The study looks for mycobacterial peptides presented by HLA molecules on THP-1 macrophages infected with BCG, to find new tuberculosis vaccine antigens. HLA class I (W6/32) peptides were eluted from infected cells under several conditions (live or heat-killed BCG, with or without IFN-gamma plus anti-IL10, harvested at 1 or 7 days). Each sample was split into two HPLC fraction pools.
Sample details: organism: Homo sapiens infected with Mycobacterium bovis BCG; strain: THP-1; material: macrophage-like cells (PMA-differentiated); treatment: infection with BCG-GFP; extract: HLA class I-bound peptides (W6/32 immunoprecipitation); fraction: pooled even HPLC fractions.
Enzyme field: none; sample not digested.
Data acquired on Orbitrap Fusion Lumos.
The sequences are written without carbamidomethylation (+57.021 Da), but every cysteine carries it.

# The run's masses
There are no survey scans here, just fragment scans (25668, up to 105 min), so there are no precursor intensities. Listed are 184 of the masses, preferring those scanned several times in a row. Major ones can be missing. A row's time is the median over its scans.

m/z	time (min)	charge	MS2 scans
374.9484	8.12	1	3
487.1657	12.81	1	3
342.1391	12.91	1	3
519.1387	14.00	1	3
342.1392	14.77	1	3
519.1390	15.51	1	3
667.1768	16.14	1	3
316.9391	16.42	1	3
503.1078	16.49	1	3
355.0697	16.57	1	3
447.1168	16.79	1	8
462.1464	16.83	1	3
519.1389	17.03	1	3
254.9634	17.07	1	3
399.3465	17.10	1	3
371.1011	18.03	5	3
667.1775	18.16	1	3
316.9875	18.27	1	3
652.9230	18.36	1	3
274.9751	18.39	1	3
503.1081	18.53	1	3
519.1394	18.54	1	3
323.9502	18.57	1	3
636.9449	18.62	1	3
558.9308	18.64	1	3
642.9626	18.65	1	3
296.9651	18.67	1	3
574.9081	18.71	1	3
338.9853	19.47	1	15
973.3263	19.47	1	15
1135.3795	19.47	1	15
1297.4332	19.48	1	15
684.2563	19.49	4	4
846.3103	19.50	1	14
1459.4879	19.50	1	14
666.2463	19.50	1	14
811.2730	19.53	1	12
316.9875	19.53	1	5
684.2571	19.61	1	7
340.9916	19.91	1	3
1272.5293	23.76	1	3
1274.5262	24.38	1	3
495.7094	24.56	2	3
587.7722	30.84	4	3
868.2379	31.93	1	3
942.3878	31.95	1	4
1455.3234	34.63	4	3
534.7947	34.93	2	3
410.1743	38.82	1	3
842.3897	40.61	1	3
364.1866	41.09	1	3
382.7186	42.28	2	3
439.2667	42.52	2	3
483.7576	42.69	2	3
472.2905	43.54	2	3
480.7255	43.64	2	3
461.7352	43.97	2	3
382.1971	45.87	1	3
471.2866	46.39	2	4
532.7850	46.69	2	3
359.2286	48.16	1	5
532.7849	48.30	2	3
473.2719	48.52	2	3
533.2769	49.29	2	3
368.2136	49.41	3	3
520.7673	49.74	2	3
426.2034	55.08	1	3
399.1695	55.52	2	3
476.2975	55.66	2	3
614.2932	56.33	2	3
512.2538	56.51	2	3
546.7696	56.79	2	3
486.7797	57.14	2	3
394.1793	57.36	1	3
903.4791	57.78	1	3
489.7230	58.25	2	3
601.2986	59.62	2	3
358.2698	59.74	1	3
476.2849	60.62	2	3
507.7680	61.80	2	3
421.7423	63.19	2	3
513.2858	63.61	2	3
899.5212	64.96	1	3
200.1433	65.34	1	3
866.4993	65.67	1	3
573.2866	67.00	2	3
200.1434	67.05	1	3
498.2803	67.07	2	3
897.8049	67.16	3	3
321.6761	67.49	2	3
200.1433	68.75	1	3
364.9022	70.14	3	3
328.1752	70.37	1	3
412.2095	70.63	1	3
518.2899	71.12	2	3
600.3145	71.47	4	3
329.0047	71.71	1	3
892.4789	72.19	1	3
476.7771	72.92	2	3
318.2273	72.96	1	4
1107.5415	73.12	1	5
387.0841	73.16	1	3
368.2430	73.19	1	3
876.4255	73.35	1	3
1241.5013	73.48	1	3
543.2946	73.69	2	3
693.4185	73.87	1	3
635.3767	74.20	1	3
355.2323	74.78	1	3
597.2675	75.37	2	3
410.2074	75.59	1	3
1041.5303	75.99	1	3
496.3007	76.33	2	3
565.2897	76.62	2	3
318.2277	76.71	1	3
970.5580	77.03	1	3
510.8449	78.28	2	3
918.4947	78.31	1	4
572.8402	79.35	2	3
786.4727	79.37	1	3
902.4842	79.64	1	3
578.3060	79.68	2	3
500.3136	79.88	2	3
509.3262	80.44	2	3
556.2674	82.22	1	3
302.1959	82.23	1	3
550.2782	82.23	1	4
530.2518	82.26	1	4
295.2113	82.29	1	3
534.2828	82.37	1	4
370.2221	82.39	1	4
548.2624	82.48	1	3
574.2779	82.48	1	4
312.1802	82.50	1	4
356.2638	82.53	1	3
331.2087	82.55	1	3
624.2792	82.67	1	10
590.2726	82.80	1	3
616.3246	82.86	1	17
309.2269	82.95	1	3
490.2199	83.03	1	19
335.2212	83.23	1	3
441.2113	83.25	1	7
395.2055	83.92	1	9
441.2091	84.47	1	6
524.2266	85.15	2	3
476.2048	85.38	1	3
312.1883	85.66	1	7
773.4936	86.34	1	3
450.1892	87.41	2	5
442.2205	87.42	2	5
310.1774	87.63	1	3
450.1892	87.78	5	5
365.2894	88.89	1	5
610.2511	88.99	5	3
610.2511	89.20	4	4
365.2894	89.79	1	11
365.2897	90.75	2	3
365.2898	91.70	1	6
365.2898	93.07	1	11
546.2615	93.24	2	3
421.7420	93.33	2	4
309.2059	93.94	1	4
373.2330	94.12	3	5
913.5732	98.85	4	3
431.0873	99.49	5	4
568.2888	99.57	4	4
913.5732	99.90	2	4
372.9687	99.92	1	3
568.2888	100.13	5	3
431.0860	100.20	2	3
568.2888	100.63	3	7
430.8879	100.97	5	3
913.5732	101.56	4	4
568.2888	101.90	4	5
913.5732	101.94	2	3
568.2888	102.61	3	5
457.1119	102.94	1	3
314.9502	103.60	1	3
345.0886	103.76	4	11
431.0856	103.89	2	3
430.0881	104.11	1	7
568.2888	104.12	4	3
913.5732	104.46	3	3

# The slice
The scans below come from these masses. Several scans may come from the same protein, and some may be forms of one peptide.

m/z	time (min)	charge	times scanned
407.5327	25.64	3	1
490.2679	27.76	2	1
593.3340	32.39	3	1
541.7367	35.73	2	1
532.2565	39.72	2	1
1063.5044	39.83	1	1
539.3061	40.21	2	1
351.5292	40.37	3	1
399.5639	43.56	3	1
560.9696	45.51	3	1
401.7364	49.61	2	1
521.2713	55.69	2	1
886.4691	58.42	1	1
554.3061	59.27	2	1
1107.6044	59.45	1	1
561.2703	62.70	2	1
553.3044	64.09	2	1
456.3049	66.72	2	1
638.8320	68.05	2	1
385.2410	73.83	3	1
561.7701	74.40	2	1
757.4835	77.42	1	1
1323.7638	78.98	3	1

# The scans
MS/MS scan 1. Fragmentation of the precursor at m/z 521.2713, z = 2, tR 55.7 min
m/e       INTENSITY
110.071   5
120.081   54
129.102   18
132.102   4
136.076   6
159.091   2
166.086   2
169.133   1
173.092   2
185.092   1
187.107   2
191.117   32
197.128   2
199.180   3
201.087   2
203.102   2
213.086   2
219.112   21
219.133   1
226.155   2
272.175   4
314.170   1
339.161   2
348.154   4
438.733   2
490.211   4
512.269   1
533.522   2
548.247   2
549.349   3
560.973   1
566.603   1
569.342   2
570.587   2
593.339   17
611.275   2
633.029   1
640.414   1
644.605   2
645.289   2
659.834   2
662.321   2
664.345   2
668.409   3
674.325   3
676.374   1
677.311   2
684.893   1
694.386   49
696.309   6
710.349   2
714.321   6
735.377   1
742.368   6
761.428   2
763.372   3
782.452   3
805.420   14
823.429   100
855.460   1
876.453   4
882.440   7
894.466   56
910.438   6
Peptide: FAETGRTFL
How sure: very high, 99%
Labelled peaks: 132.102 -> y1; 593.339 -> y5; 694.386 -> y6; 823.429 -> y7; 894.466 -> y8; 219.112 -> b2; 348.154 -> b3; 662.321 -> b6; 763.372 -> b7; 910.438 -> b8; 676.374 -> y6-H2O; 805.420 -> y7-H2O; 876.453 -> y8-H2O; 438.733 -> y8-H2O^2; 191.117 -> a2; 735.377 -> a7; 882.440 -> a8; 512.269 -> prec-H2O^2; 173.092 -> internal-AE-CO; 201.087 -> internal-AE; 120.081 -> F immonium

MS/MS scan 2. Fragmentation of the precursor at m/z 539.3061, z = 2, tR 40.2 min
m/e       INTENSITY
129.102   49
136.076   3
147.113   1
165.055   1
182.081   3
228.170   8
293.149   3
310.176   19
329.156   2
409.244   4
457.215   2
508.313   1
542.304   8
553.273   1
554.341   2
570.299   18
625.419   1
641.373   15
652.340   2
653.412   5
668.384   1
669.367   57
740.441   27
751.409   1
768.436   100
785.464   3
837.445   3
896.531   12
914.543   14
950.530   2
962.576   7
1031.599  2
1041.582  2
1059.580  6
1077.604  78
Peptide: DGRQIVVKY
How sure: very high, 99%
Labelled peaks: 182.081 -> y1; 310.176 -> y2; 409.244 -> y3; 508.313 -> y4; 962.576 -> y8; 329.156 -> b3; 457.215 -> b4; 570.299 -> b5; 669.367 -> b6; 768.436 -> b7; 896.531 -> b8; 293.149 -> y2-NH3; 553.273 -> b5-NH3; 652.340 -> b6-NH3; 751.409 -> b7-NH3; 542.304 -> a5; 641.373 -> a6; 740.441 -> a7; 1077.604 -> prec; 228.170 -> internal-VK; 136.076 -> Y immonium

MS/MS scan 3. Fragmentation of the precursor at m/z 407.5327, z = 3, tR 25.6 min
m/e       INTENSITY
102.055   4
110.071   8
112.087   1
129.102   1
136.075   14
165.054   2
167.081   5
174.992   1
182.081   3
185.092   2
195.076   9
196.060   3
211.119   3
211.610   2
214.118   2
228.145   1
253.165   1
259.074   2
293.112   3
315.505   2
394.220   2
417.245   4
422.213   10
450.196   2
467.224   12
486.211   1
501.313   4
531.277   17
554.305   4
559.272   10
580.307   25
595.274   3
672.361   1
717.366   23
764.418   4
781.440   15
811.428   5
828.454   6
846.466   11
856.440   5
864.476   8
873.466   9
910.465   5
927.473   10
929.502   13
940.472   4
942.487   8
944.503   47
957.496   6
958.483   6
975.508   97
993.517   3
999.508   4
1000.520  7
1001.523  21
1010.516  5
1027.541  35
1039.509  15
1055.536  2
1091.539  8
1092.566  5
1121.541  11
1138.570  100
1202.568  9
Peptide: EM[Oxidation]ARHLREY
How sure: very high, 99%
Labelled peaks: 182.081 -> y1; 467.224 -> y3; 580.307 -> y4; 717.366 -> y5; 873.466 -> y6; 944.503 -> y7; 315.505 -> y7^3; 1091.539 -> y8; 910.465 -> b7; 1039.509 -> b8; 293.112 -> y2-H2O; 450.196 -> y3-NH3; 856.440 -> y6-NH3; 927.473 -> y7-NH3; 1027.541 -> y8-CH4SO; 259.074 -> b2-H2O; 486.211 -> b4-H2O; 846.466 -> b7-CH4SO; 975.508 -> b8-CH4SO; 102.055 -> a1; 110.071 -> H immonium; 112.087 -> R-NH3 immonium; 136.075 -> Y immonium

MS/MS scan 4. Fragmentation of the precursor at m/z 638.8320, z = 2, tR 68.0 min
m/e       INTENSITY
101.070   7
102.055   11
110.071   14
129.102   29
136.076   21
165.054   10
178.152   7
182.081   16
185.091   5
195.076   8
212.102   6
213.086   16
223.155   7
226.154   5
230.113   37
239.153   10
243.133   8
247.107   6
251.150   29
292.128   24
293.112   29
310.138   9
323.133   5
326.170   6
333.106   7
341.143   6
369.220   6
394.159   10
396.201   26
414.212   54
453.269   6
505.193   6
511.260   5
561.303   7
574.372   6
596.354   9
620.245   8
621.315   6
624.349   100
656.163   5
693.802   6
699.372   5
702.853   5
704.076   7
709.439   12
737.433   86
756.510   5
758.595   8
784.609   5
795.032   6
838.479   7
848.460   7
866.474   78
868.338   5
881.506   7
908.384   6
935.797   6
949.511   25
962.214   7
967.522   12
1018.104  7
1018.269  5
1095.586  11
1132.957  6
Peptide: HLYPLIETQY
How sure: very high, 99%
Labelled peaks: 182.081 -> y1; 310.138 -> y2; 251.150 -> b2; 414.212 -> b3; 511.260 -> b4; 624.349 -> b5; 737.433 -> b6; 369.220 -> b6^2; 866.474 -> b7; 967.522 -> b8; 1095.586 -> b9; 292.128 -> y2-H2O; 293.112 -> y2-NH3; 394.159 -> y3-NH3; 396.201 -> b3-H2O; 848.460 -> b7-H2O; 949.511 -> b8-H2O; 223.155 -> a2; 596.354 -> a5; 709.439 -> a6; 838.479 -> a7; 212.102 -> internal-TQ-H2O; 230.113 -> internal-TQ; 243.133 -> internal-IE; 453.269 -> internal-PLIE; 101.070 -> Q immonium; 102.055 -> E immonium; 110.071 -> H immonium; 136.076 -> Y immonium

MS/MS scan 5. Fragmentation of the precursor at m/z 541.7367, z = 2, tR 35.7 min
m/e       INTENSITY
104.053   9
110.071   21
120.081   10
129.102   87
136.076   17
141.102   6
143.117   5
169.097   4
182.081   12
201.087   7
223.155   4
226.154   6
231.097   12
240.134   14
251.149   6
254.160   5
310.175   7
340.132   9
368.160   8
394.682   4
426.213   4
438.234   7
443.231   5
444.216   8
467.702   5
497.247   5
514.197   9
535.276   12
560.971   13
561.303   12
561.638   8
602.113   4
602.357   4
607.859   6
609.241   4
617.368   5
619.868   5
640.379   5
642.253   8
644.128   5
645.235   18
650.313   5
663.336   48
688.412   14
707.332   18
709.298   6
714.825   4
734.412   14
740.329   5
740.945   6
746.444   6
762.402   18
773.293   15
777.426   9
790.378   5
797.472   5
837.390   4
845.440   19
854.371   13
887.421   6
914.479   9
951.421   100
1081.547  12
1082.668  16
Peptide: MPM[Oxidation]GPDQKY
How sure: very high, 99%
Labelled peaks: 182.081 -> y1; 310.175 -> y2; 438.234 -> y3; 650.313 -> y5; 707.332 -> y6; 854.371 -> y7; 951.421 -> y8; 645.235 -> b6; 773.293 -> b7; 887.421 -> y8-CH4SO; 467.702 -> y8-NH3^2; 709.298 -> b7-CH4SO; 837.390 -> b8-CH4SO; 514.197 -> internal-PM[Oxidation]GPD; 642.253 -> internal-PM[Oxidation]GPDQ; 104.053 -> M immonium; 136.076 -> Y immonium

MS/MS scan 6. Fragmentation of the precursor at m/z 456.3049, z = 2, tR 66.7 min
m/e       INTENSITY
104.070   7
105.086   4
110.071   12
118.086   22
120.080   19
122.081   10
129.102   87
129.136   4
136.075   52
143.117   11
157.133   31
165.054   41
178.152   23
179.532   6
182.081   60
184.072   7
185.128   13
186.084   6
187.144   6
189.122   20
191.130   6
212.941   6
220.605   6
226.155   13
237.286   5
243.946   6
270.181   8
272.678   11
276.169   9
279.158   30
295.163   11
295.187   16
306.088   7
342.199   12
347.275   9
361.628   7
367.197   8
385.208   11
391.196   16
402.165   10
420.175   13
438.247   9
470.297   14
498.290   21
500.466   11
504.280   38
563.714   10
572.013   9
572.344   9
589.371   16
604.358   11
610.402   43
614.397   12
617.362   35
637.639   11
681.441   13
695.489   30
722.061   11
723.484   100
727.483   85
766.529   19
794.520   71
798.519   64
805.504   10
Peptide: LAIRVGLAV
How sure: high, 95%
Labelled peaks: 118.086 -> y1; 189.122 -> y2; 614.397 -> y6; 727.483 -> y7; 798.519 -> y8; 185.128 -> b2; 610.402 -> b6; 723.484 -> b7; 794.520 -> b8; 157.133 -> a2; 695.489 -> a7; 766.529 -> a8; 270.181 -> internal-VGL

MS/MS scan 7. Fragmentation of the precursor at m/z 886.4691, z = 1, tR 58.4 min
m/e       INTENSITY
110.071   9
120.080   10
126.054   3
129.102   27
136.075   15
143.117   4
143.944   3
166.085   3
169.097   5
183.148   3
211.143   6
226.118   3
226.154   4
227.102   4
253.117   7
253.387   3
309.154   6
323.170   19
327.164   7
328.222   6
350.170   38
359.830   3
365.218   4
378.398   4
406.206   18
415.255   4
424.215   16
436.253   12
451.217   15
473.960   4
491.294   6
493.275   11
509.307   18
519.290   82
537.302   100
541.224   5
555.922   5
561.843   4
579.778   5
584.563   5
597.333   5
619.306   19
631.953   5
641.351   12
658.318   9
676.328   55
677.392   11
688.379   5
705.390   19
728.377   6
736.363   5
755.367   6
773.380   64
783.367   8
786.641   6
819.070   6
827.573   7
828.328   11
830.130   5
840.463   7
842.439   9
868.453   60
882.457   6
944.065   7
Peptide: LPGPATPAY
How sure: very high, 99%
Labelled peaks: 253.117 -> y2; 350.170 -> y3; 451.217 -> y4; 619.306 -> y6; 676.328 -> y7; 773.380 -> y8; 211.143 -> b2; 365.218 -> b4; 436.253 -> b5; 537.302 -> b6; 705.390 -> b8; 658.318 -> y7-H2O; 755.367 -> y8-H2O; 519.290 -> b6-H2O; 183.148 -> a2; 509.307 -> a6; 677.392 -> a8; 868.453 -> prec-H2O; 169.097 -> internal-PA; 226.118 -> internal-GPA; 323.170 -> internal-PGPA; 327.164 -> internal-GPAT; 424.215 -> internal-PGPAT; 136.075 -> Y immonium

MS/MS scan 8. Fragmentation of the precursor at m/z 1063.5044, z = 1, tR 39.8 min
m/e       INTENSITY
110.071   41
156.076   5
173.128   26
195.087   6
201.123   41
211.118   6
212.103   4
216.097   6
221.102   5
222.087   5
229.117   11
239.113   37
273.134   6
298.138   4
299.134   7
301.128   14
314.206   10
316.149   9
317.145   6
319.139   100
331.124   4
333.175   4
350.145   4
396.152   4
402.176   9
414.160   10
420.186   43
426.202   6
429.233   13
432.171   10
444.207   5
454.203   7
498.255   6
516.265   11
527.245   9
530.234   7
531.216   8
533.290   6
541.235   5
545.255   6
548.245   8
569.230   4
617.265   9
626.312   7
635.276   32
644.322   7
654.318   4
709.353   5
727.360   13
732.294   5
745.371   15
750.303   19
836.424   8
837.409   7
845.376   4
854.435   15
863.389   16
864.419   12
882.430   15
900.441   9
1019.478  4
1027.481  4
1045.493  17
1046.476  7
Peptide: TVIDSQTHY
How sure: very high, 99%
Labelled peaks: 319.139 -> y2; 420.186 -> y3; 548.245 -> y4; 635.276 -> y5; 750.303 -> y6; 863.389 -> y7; 201.123 -> b2; 314.206 -> b3; 429.233 -> b4; 516.265 -> b5; 644.322 -> b6; 745.371 -> b7; 882.430 -> b8; 301.128 -> y2-H2O; 402.176 -> y3-H2O; 530.234 -> y4-H2O; 531.216 -> y4-NH3; 617.265 -> y5-H2O; 732.294 -> y6-H2O; 845.376 -> y7-H2O; 498.255 -> b5-H2O; 626.312 -> b6-H2O; 727.360 -> b7-H2O; 864.419 -> b8-H2O; 173.128 -> a2; 854.435 -> a8; 1045.493 -> prec-H2O; 1046.476 -> prec-NH3; 211.118 -> internal-TH-CO; 216.097 -> internal-SQ; 221.102 -> internal-TH-H2O; 229.117 -> internal-ID; 239.113 -> internal-TH; 298.138 -> internal-IDS-H2O; 299.134 -> internal-SQT-H2O; 316.149 -> internal-IDS; 317.145 -> internal-SQT; 331.124 -> internal-DSQ; 432.171 -> internal-DSQT; 444.207 -> internal-IDSQ; 454.203 -> internal-SQTH; 110.071 -> H immonium

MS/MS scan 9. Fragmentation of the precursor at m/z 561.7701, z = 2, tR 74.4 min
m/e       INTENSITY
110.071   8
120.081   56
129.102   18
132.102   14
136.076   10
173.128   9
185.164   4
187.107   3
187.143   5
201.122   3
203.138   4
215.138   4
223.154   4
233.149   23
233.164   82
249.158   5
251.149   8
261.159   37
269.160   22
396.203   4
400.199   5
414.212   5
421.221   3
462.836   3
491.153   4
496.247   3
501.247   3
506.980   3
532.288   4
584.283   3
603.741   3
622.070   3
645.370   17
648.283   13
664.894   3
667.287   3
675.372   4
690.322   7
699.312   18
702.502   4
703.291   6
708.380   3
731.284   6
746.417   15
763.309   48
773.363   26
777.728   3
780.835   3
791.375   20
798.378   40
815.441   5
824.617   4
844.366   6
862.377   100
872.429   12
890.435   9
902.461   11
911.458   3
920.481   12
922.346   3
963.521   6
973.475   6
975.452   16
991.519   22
Peptide: FLVDM[Oxidation]TMHL
How sure: very high, 99%
Labelled peaks: 132.102 -> y1; 269.160 -> y2; 400.199 -> y3; 501.247 -> y4; 648.283 -> y5; 763.309 -> y6; 862.377 -> y7; 975.452 -> y8; 261.159 -> b2; 251.149 -> y2-H2O; 584.283 -> y5-CH4SO; 699.312 -> y6-CH4SO; 798.378 -> y7-CH4SO; 844.366 -> y7-H2O; 911.458 -> y8-CH4SO; 233.164 -> a2; 110.071 -> H immonium; 120.081 -> F immonium

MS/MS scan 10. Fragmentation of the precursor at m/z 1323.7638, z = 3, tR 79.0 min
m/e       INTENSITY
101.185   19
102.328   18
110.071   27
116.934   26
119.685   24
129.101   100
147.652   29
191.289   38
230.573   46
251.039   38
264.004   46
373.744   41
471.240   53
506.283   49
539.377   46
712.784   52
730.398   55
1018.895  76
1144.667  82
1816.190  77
Peptide: unknown

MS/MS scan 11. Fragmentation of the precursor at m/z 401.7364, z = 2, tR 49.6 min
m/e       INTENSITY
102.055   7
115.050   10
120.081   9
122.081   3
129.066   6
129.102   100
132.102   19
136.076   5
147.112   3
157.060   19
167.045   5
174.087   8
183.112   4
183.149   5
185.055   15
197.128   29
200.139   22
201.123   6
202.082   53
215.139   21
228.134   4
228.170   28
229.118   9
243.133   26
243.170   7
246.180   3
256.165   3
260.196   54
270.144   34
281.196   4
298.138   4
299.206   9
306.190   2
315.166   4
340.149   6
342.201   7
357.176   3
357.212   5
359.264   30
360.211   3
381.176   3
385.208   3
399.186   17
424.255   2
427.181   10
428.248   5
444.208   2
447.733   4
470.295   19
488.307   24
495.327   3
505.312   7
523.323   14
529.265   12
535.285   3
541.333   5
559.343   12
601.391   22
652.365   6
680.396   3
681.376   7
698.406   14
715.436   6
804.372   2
Peptide: no confident match

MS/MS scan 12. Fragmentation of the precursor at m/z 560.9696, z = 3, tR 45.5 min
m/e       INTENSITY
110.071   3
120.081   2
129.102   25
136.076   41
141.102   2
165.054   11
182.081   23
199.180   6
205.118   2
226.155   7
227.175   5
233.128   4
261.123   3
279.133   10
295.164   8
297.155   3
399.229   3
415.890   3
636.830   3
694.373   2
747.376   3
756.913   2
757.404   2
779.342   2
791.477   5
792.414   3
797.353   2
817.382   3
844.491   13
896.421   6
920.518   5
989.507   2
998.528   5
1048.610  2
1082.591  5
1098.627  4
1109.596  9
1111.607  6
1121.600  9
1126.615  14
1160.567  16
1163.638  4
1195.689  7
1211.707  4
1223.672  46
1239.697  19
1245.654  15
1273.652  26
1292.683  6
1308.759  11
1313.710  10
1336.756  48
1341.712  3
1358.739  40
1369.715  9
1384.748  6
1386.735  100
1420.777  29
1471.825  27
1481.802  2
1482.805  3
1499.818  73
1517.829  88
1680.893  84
Peptide: YPKEDKENRILLY
How sure: very high, 99%
Labelled peaks: 182.081 -> y1; 295.164 -> y2; 791.477 -> y6; 920.518 -> y7; 1048.610 -> y8; 1163.638 -> y9; 1292.683 -> y10; 1420.777 -> y11; 1517.829 -> y12; 261.123 -> b2; 1160.567 -> b9; 1273.652 -> b10; 1386.735 -> b11; 1499.818 -> b12; 1369.715 -> b11-NH3; 1481.802 -> b12-H2O; 1482.805 -> b12-NH3; 233.128 -> a2; 1245.654 -> a10; 1358.739 -> a11; 1471.825 -> a12; 1680.893 -> prec; 199.180 -> internal-IL-CO; 226.155 -> internal-PK; 227.175 -> internal-IL; 136.076 -> Y immonium

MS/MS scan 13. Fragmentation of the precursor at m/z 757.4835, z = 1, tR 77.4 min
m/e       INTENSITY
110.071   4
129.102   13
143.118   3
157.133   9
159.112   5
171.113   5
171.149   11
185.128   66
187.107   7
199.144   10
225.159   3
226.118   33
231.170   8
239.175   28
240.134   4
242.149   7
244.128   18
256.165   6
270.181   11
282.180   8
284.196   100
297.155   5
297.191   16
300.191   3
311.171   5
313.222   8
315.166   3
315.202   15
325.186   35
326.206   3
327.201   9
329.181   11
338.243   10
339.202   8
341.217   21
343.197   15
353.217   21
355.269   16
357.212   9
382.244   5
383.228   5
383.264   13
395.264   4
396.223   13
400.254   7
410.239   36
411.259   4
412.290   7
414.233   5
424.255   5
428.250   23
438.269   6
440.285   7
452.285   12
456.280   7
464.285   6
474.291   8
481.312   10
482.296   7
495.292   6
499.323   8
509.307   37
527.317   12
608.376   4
Peptide: LAVVGSVL
How sure: moderate, 75%
Other contenders: LGLGSVVL (very low, 20%)
The evidence is split between these peptides.
Labelled peaks (top candidate): 231.170 -> y2; 474.291 -> y5; 185.128 -> b2; 284.196 -> b3; 383.264 -> b4; 440.285 -> b5; 527.317 -> b6; 300.191 -> y3-H2O; 357.212 -> y4-H2O; 456.280 -> y5-H2O; 509.307 -> b6-H2O; 608.376 -> b7-H2O; 157.133 -> a2; 355.269 -> a4; 412.290 -> a5; 499.323 -> a6; 226.118 -> internal-VGS-H2O; 244.128 -> internal-VGS; 256.165 -> internal-VVG; 270.181 -> internal-AVV; 327.201 -> internal-AVVG; 343.197 -> internal-VVGS

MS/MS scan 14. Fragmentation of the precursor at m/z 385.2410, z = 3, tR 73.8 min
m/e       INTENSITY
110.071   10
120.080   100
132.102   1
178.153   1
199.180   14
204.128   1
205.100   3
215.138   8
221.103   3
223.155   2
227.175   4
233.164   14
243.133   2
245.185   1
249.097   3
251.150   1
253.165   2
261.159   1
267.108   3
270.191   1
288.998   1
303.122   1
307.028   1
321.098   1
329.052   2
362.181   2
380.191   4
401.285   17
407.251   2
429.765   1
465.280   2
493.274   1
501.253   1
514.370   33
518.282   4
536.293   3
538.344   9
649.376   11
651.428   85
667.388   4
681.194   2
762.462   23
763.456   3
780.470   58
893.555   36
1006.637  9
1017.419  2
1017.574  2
Peptide: FLLEHIRIL
How sure: very high, 99%
Labelled peaks: 132.102 -> y1; 245.185 -> y2; 401.285 -> y3; 514.370 -> y4; 651.428 -> y5; 780.470 -> y6; 893.555 -> y7; 1006.637 -> y8; 261.159 -> b2; 227.175 -> y2-H2O; 762.462 -> y6-H2O; 233.164 -> a2; 215.138 -> internal-LE-CO; 223.155 -> internal-HI-CO; 243.133 -> internal-LE; 249.097 -> internal-EH-H2O; 251.150 -> internal-HI; 267.108 -> internal-EH; 270.191 -> internal-IR; 362.181 -> internal-LEH-H2O; 380.191 -> internal-LEH; 407.251 -> internal-HIR; 493.274 -> internal-LLEH; 536.293 -> internal-EHIR; 110.071 -> H immonium; 120.080 -> F immonium

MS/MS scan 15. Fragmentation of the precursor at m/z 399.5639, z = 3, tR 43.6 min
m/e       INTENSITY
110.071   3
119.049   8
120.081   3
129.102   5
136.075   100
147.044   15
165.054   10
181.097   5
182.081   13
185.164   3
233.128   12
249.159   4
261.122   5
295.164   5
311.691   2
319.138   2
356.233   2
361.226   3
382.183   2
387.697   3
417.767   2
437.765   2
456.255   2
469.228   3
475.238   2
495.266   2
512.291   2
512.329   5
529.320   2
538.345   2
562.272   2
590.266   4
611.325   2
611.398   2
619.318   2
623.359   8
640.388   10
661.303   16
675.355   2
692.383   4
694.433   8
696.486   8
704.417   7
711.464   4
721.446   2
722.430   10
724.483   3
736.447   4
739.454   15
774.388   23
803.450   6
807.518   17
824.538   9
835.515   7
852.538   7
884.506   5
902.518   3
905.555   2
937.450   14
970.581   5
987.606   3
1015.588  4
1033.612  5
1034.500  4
Peptide: YQNRLKVLY
How sure: very high, 99%
Labelled peaks: 182.081 -> y1; 295.164 -> y2; 905.555 -> y7; 1033.612 -> y8; 562.272 -> b4; 675.355 -> b5; 803.450 -> b6; 902.518 -> b7; 884.506 -> b7-H2O; 512.291 -> internal-QNRL; 512.329 -> internal-NRLK; 136.075 -> Y immonium
Probably co-isolated: YPYLADRHY (3+), giving 261.122 -> b2; 319.138 -> y2; 475.238 -> y3; 590.266 -> y4; 661.303 -> y5; 774.388 -> y6; 937.450 -> y7; 1034.500 -> y8

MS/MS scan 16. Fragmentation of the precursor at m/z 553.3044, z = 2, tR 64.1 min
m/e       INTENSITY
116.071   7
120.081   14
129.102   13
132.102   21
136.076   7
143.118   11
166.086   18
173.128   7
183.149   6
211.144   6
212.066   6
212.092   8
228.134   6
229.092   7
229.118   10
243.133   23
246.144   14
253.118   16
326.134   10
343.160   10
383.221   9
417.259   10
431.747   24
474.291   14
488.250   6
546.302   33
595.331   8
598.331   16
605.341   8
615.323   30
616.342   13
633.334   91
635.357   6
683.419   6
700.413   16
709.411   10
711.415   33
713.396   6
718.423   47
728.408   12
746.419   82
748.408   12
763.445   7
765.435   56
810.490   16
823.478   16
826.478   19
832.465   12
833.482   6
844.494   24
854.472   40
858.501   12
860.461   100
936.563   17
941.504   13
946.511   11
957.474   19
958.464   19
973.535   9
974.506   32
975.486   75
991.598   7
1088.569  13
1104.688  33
Peptide: RLFESINNL
How sure: very high, 99%
Labelled peaks: 132.102 -> y1; 246.144 -> y2; 417.259 -> b3; 546.302 -> b4; 633.334 -> b5; 746.419 -> b6; 860.461 -> b7; 974.506 -> b8; 228.134 -> y2-H2O; 229.118 -> y2-NH3; 343.160 -> y3-NH3; 615.323 -> b5-H2O; 728.408 -> b6-H2O; 957.474 -> b8-NH3; 605.341 -> a5; 718.423 -> a6; 832.465 -> a7; 946.511 -> a8; 120.081 -> F immonium

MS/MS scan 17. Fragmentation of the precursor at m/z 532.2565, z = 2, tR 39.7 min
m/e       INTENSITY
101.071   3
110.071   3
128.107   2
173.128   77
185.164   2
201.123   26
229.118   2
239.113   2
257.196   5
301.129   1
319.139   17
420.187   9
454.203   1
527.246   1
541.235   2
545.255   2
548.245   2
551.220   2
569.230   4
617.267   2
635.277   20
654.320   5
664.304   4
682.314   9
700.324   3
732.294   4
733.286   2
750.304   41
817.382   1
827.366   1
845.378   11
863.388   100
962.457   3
The same neutral mass as scan 8, in a different charge state and at about the same time. The peaks in common include scan 8's b2, y2, y3, y4, y5, y6 and y7.
Peptide: TVIDSQTHY
How sure: very high, 99%
Labelled peaks: 319.139 -> y2; 420.187 -> y3; 548.245 -> y4; 635.277 -> y5; 750.304 -> y6; 863.388 -> y7; 962.457 -> y8; 201.123 -> b2; 301.129 -> y2-H2O; 617.267 -> y5-H2O; 732.294 -> y6-H2O; 845.378 -> y7-H2O; 173.128 -> a2; 229.118 -> internal-ID; 239.113 -> internal-TH; 454.203 -> internal-SQTH; 101.071 -> Q immonium; 110.071 -> H immonium

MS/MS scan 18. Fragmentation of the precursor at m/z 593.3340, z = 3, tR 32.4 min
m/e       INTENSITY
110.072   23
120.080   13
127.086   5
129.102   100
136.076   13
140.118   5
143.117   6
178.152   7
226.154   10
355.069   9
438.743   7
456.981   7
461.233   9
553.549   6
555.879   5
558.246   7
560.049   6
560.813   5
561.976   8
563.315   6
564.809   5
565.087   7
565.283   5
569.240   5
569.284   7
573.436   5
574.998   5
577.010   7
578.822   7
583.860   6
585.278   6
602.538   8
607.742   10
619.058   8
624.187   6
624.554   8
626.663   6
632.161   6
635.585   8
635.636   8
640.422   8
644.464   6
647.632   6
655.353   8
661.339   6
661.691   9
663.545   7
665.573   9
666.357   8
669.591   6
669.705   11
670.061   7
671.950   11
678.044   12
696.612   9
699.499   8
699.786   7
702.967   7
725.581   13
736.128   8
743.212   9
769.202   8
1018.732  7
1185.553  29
Peptide: unidentified

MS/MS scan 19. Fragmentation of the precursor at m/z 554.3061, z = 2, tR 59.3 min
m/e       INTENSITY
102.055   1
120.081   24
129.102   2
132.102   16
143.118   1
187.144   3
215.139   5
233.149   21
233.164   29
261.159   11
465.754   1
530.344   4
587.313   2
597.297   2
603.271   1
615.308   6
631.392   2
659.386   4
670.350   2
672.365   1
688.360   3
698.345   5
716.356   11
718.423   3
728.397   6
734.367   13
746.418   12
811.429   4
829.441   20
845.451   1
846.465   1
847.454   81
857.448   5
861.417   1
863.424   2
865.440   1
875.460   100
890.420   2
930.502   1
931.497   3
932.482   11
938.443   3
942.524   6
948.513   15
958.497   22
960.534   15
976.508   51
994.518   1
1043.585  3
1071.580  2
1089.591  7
Peptide: FLIRESETL
How sure: very high, 99%
Labelled peaks: 132.102 -> y1; 233.149 -> y2; 734.367 -> y6; 847.454 -> y7; 960.534 -> y8; 261.159 -> b2; 530.344 -> b4; 659.386 -> b5; 746.418 -> b6; 875.460 -> b7; 976.508 -> b8; 215.139 -> y2-H2O; 716.356 -> y6-H2O; 829.441 -> y7-H2O; 942.524 -> y8-H2O; 857.448 -> b7-H2O; 958.497 -> b8-H2O; 233.164 -> a2; 631.392 -> a5; 718.423 -> a6; 948.513 -> a8; 102.055 -> E immonium; 120.081 -> F immonium

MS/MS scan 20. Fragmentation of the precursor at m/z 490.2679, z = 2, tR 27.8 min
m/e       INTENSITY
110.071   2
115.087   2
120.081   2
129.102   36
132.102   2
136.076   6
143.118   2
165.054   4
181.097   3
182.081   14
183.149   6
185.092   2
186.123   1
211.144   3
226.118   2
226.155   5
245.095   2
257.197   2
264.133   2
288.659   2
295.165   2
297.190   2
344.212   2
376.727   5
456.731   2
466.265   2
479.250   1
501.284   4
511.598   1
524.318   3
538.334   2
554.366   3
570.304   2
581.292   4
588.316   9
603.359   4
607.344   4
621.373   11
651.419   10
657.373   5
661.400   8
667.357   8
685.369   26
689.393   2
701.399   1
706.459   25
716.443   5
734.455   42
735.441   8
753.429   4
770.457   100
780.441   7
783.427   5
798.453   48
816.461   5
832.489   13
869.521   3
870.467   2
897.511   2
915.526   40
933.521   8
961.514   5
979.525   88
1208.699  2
Peptide: M[Oxidation]PKKSPIY
How sure: very high, 99%
Labelled peaks: 182.081 -> y1; 295.165 -> y2; 479.250 -> y4; 607.344 -> y5; 735.441 -> y6; 832.489 -> y7; 245.095 -> b2; 501.284 -> b4; 588.316 -> b5; 685.369 -> b6; 798.453 -> b7; 181.097 -> b2-CH4SO; 524.318 -> b5-CH4SO; 570.304 -> b5-H2O; 621.373 -> b6-CH4SO; 667.357 -> b6-H2O; 734.455 -> b7-CH4SO; 780.441 -> b7-H2O; 657.373 -> a6; 770.457 -> a7; 979.525 -> prec; 538.334 -> internal-PKKSP; 651.419 -> internal-PKKSPI; 136.076 -> Y immonium

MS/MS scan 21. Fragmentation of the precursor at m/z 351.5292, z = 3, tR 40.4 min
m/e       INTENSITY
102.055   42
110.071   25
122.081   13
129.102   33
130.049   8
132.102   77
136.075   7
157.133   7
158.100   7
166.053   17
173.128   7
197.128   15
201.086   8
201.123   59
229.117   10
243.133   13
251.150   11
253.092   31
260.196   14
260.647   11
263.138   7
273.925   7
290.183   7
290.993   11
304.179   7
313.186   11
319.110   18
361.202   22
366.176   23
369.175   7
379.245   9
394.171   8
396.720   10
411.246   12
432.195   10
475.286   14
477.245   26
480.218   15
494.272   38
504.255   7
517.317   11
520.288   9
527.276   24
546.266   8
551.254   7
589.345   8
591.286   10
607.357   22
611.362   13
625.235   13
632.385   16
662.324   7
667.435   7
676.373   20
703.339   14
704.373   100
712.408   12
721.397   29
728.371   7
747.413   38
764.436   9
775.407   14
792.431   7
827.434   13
Peptide: LHDIKNAEL
How sure: high, 85%
Other contenders: LHDKINAEL (very low, 15%)
These differ by one swap of neighbours.
Labelled peaks (top candidate): 132.102 -> y1; 251.150 -> b2; 366.176 -> b3; 607.357 -> b5; 304.179 -> b5^2; 721.397 -> b6; 361.202 -> b6^2; 792.431 -> b7; 396.720 -> b7^2; 243.133 -> y2-H2O; 589.345 -> b5-H2O; 704.373 -> b6-NH3; 775.407 -> b7-NH3; 764.436 -> a7; 494.272 -> internal-HDIK; 102.055 -> E immonium; 110.071 -> H immonium

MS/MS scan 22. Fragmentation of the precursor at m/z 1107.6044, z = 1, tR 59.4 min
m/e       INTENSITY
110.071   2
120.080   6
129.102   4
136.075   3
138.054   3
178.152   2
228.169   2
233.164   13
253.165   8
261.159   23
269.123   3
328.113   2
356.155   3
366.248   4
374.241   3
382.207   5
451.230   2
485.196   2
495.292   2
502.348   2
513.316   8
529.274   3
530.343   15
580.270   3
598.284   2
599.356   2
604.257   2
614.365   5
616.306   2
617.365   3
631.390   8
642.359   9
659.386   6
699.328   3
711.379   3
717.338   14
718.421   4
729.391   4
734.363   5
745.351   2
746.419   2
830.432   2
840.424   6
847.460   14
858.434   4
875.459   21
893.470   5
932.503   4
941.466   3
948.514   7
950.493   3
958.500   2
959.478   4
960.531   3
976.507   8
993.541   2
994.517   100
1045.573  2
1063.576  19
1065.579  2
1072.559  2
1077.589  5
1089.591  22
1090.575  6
The same neutral mass as scan 19, at another charge and at about the same time. Shared peaks include scan 19's b2, b4, b5, b6, b7, b8, y6 and y8.
Peptide: FLIRESETL
How sure: very high, 99%
Labelled peaks: 734.363 -> y6; 960.531 -> y8; 261.159 -> b2; 374.241 -> b3; 530.343 -> b4; 659.386 -> b5; 746.419 -> b6; 875.459 -> b7; 976.507 -> b8; 717.338 -> y6-NH3; 513.316 -> b4-NH3; 642.359 -> b5-NH3; 729.391 -> b6-NH3; 858.434 -> b7-NH3; 958.500 -> b8-H2O; 959.478 -> b8-NH3; 233.164 -> a2; 502.348 -> a4; 631.390 -> a5; 718.421 -> a6; 847.460 -> a7; 948.514 -> a8; 1089.591 -> prec-H2O; 1090.575 -> prec-NH3; 120.080 -> F immonium

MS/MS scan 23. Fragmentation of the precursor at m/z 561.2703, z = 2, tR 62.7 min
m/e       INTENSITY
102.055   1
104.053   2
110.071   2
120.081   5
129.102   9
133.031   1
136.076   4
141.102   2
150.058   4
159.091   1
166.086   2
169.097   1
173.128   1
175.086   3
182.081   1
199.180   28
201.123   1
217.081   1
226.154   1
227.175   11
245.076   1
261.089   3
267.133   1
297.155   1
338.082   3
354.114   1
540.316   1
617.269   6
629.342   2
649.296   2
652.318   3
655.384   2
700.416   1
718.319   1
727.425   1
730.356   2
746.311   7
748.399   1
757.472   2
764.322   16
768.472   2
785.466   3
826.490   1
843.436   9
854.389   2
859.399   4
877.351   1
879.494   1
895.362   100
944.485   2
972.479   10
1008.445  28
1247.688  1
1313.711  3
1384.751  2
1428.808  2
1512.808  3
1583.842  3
Peptide: LLMDRVDEM
How sure: very high, 99%
Labelled peaks: 150.058 -> y1; 649.296 -> y5; 764.322 -> y6; 895.362 -> y7; 1008.445 -> y8; 227.175 -> b2; 629.342 -> b5; 843.436 -> b7; 972.479 -> b8; 261.089 -> y2-H2O; 746.311 -> y6-H2O; 877.351 -> y7-H2O; 199.180 -> a2; 944.485 -> a8; 217.081 -> internal-DE-CO; 245.076 -> internal-DE; 102.055 -> E immonium; 104.053 -> M immonium

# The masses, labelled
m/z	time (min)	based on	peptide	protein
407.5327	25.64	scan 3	EM[Oxidation]ARHLREY	VIM (or a close relative)
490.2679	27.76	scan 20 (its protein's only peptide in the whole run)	M[Oxidation]PKKSPIY	NEMP1 (rests on one peptide)
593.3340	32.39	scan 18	unknown	-
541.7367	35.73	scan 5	MPM[Oxidation]GPDQKY	NCOA3
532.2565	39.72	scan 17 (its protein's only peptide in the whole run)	TVIDSQTHY	TMED3 (rests on one peptide)
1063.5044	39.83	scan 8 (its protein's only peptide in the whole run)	TVIDSQTHY	TMED3 (rests on one peptide)
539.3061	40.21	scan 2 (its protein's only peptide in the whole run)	DGRQIVVKY	DNAJA2 (rests on one peptide)
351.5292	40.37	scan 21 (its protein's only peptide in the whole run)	LHDIKNAEL	TTC13 (rests on one peptide)
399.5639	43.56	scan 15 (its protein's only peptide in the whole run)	YQNRLKVLY	CDC20 (rests on one peptide)
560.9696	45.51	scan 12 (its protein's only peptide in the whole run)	YPKEDKENRILLY	POLR2I (rests on one peptide)
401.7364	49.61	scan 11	unknown	-
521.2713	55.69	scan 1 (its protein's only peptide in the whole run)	FAETGRTFL	BBS12 (rests on one peptide)
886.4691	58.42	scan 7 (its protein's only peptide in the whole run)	LPGPATPAY	CTTNBP2NL (rests on one peptide)
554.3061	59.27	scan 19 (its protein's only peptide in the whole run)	FLIRESETL	LYN (rests on one peptide)
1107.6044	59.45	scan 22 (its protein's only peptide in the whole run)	FLIRESETL	LYN (rests on one peptide)
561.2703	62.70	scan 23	LLMDRVDEM	EIF3H
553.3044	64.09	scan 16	RLFESINNL	DOCK2
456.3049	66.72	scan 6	LAIRVGLAV	TMEM161A
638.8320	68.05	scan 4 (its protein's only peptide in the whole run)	HLYPLIETQY	THSD7A (rests on one peptide)
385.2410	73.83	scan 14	FLLEHIRIL	NISCH
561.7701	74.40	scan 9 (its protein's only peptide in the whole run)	FLVDM[Oxidation]TMHL	GTF2IRD2 (or a close relative) (rests on one peptide)
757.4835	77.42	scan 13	LAVVGSVL (uncertain)	TMEM161A, if the peptide is right
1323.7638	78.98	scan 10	unknown	-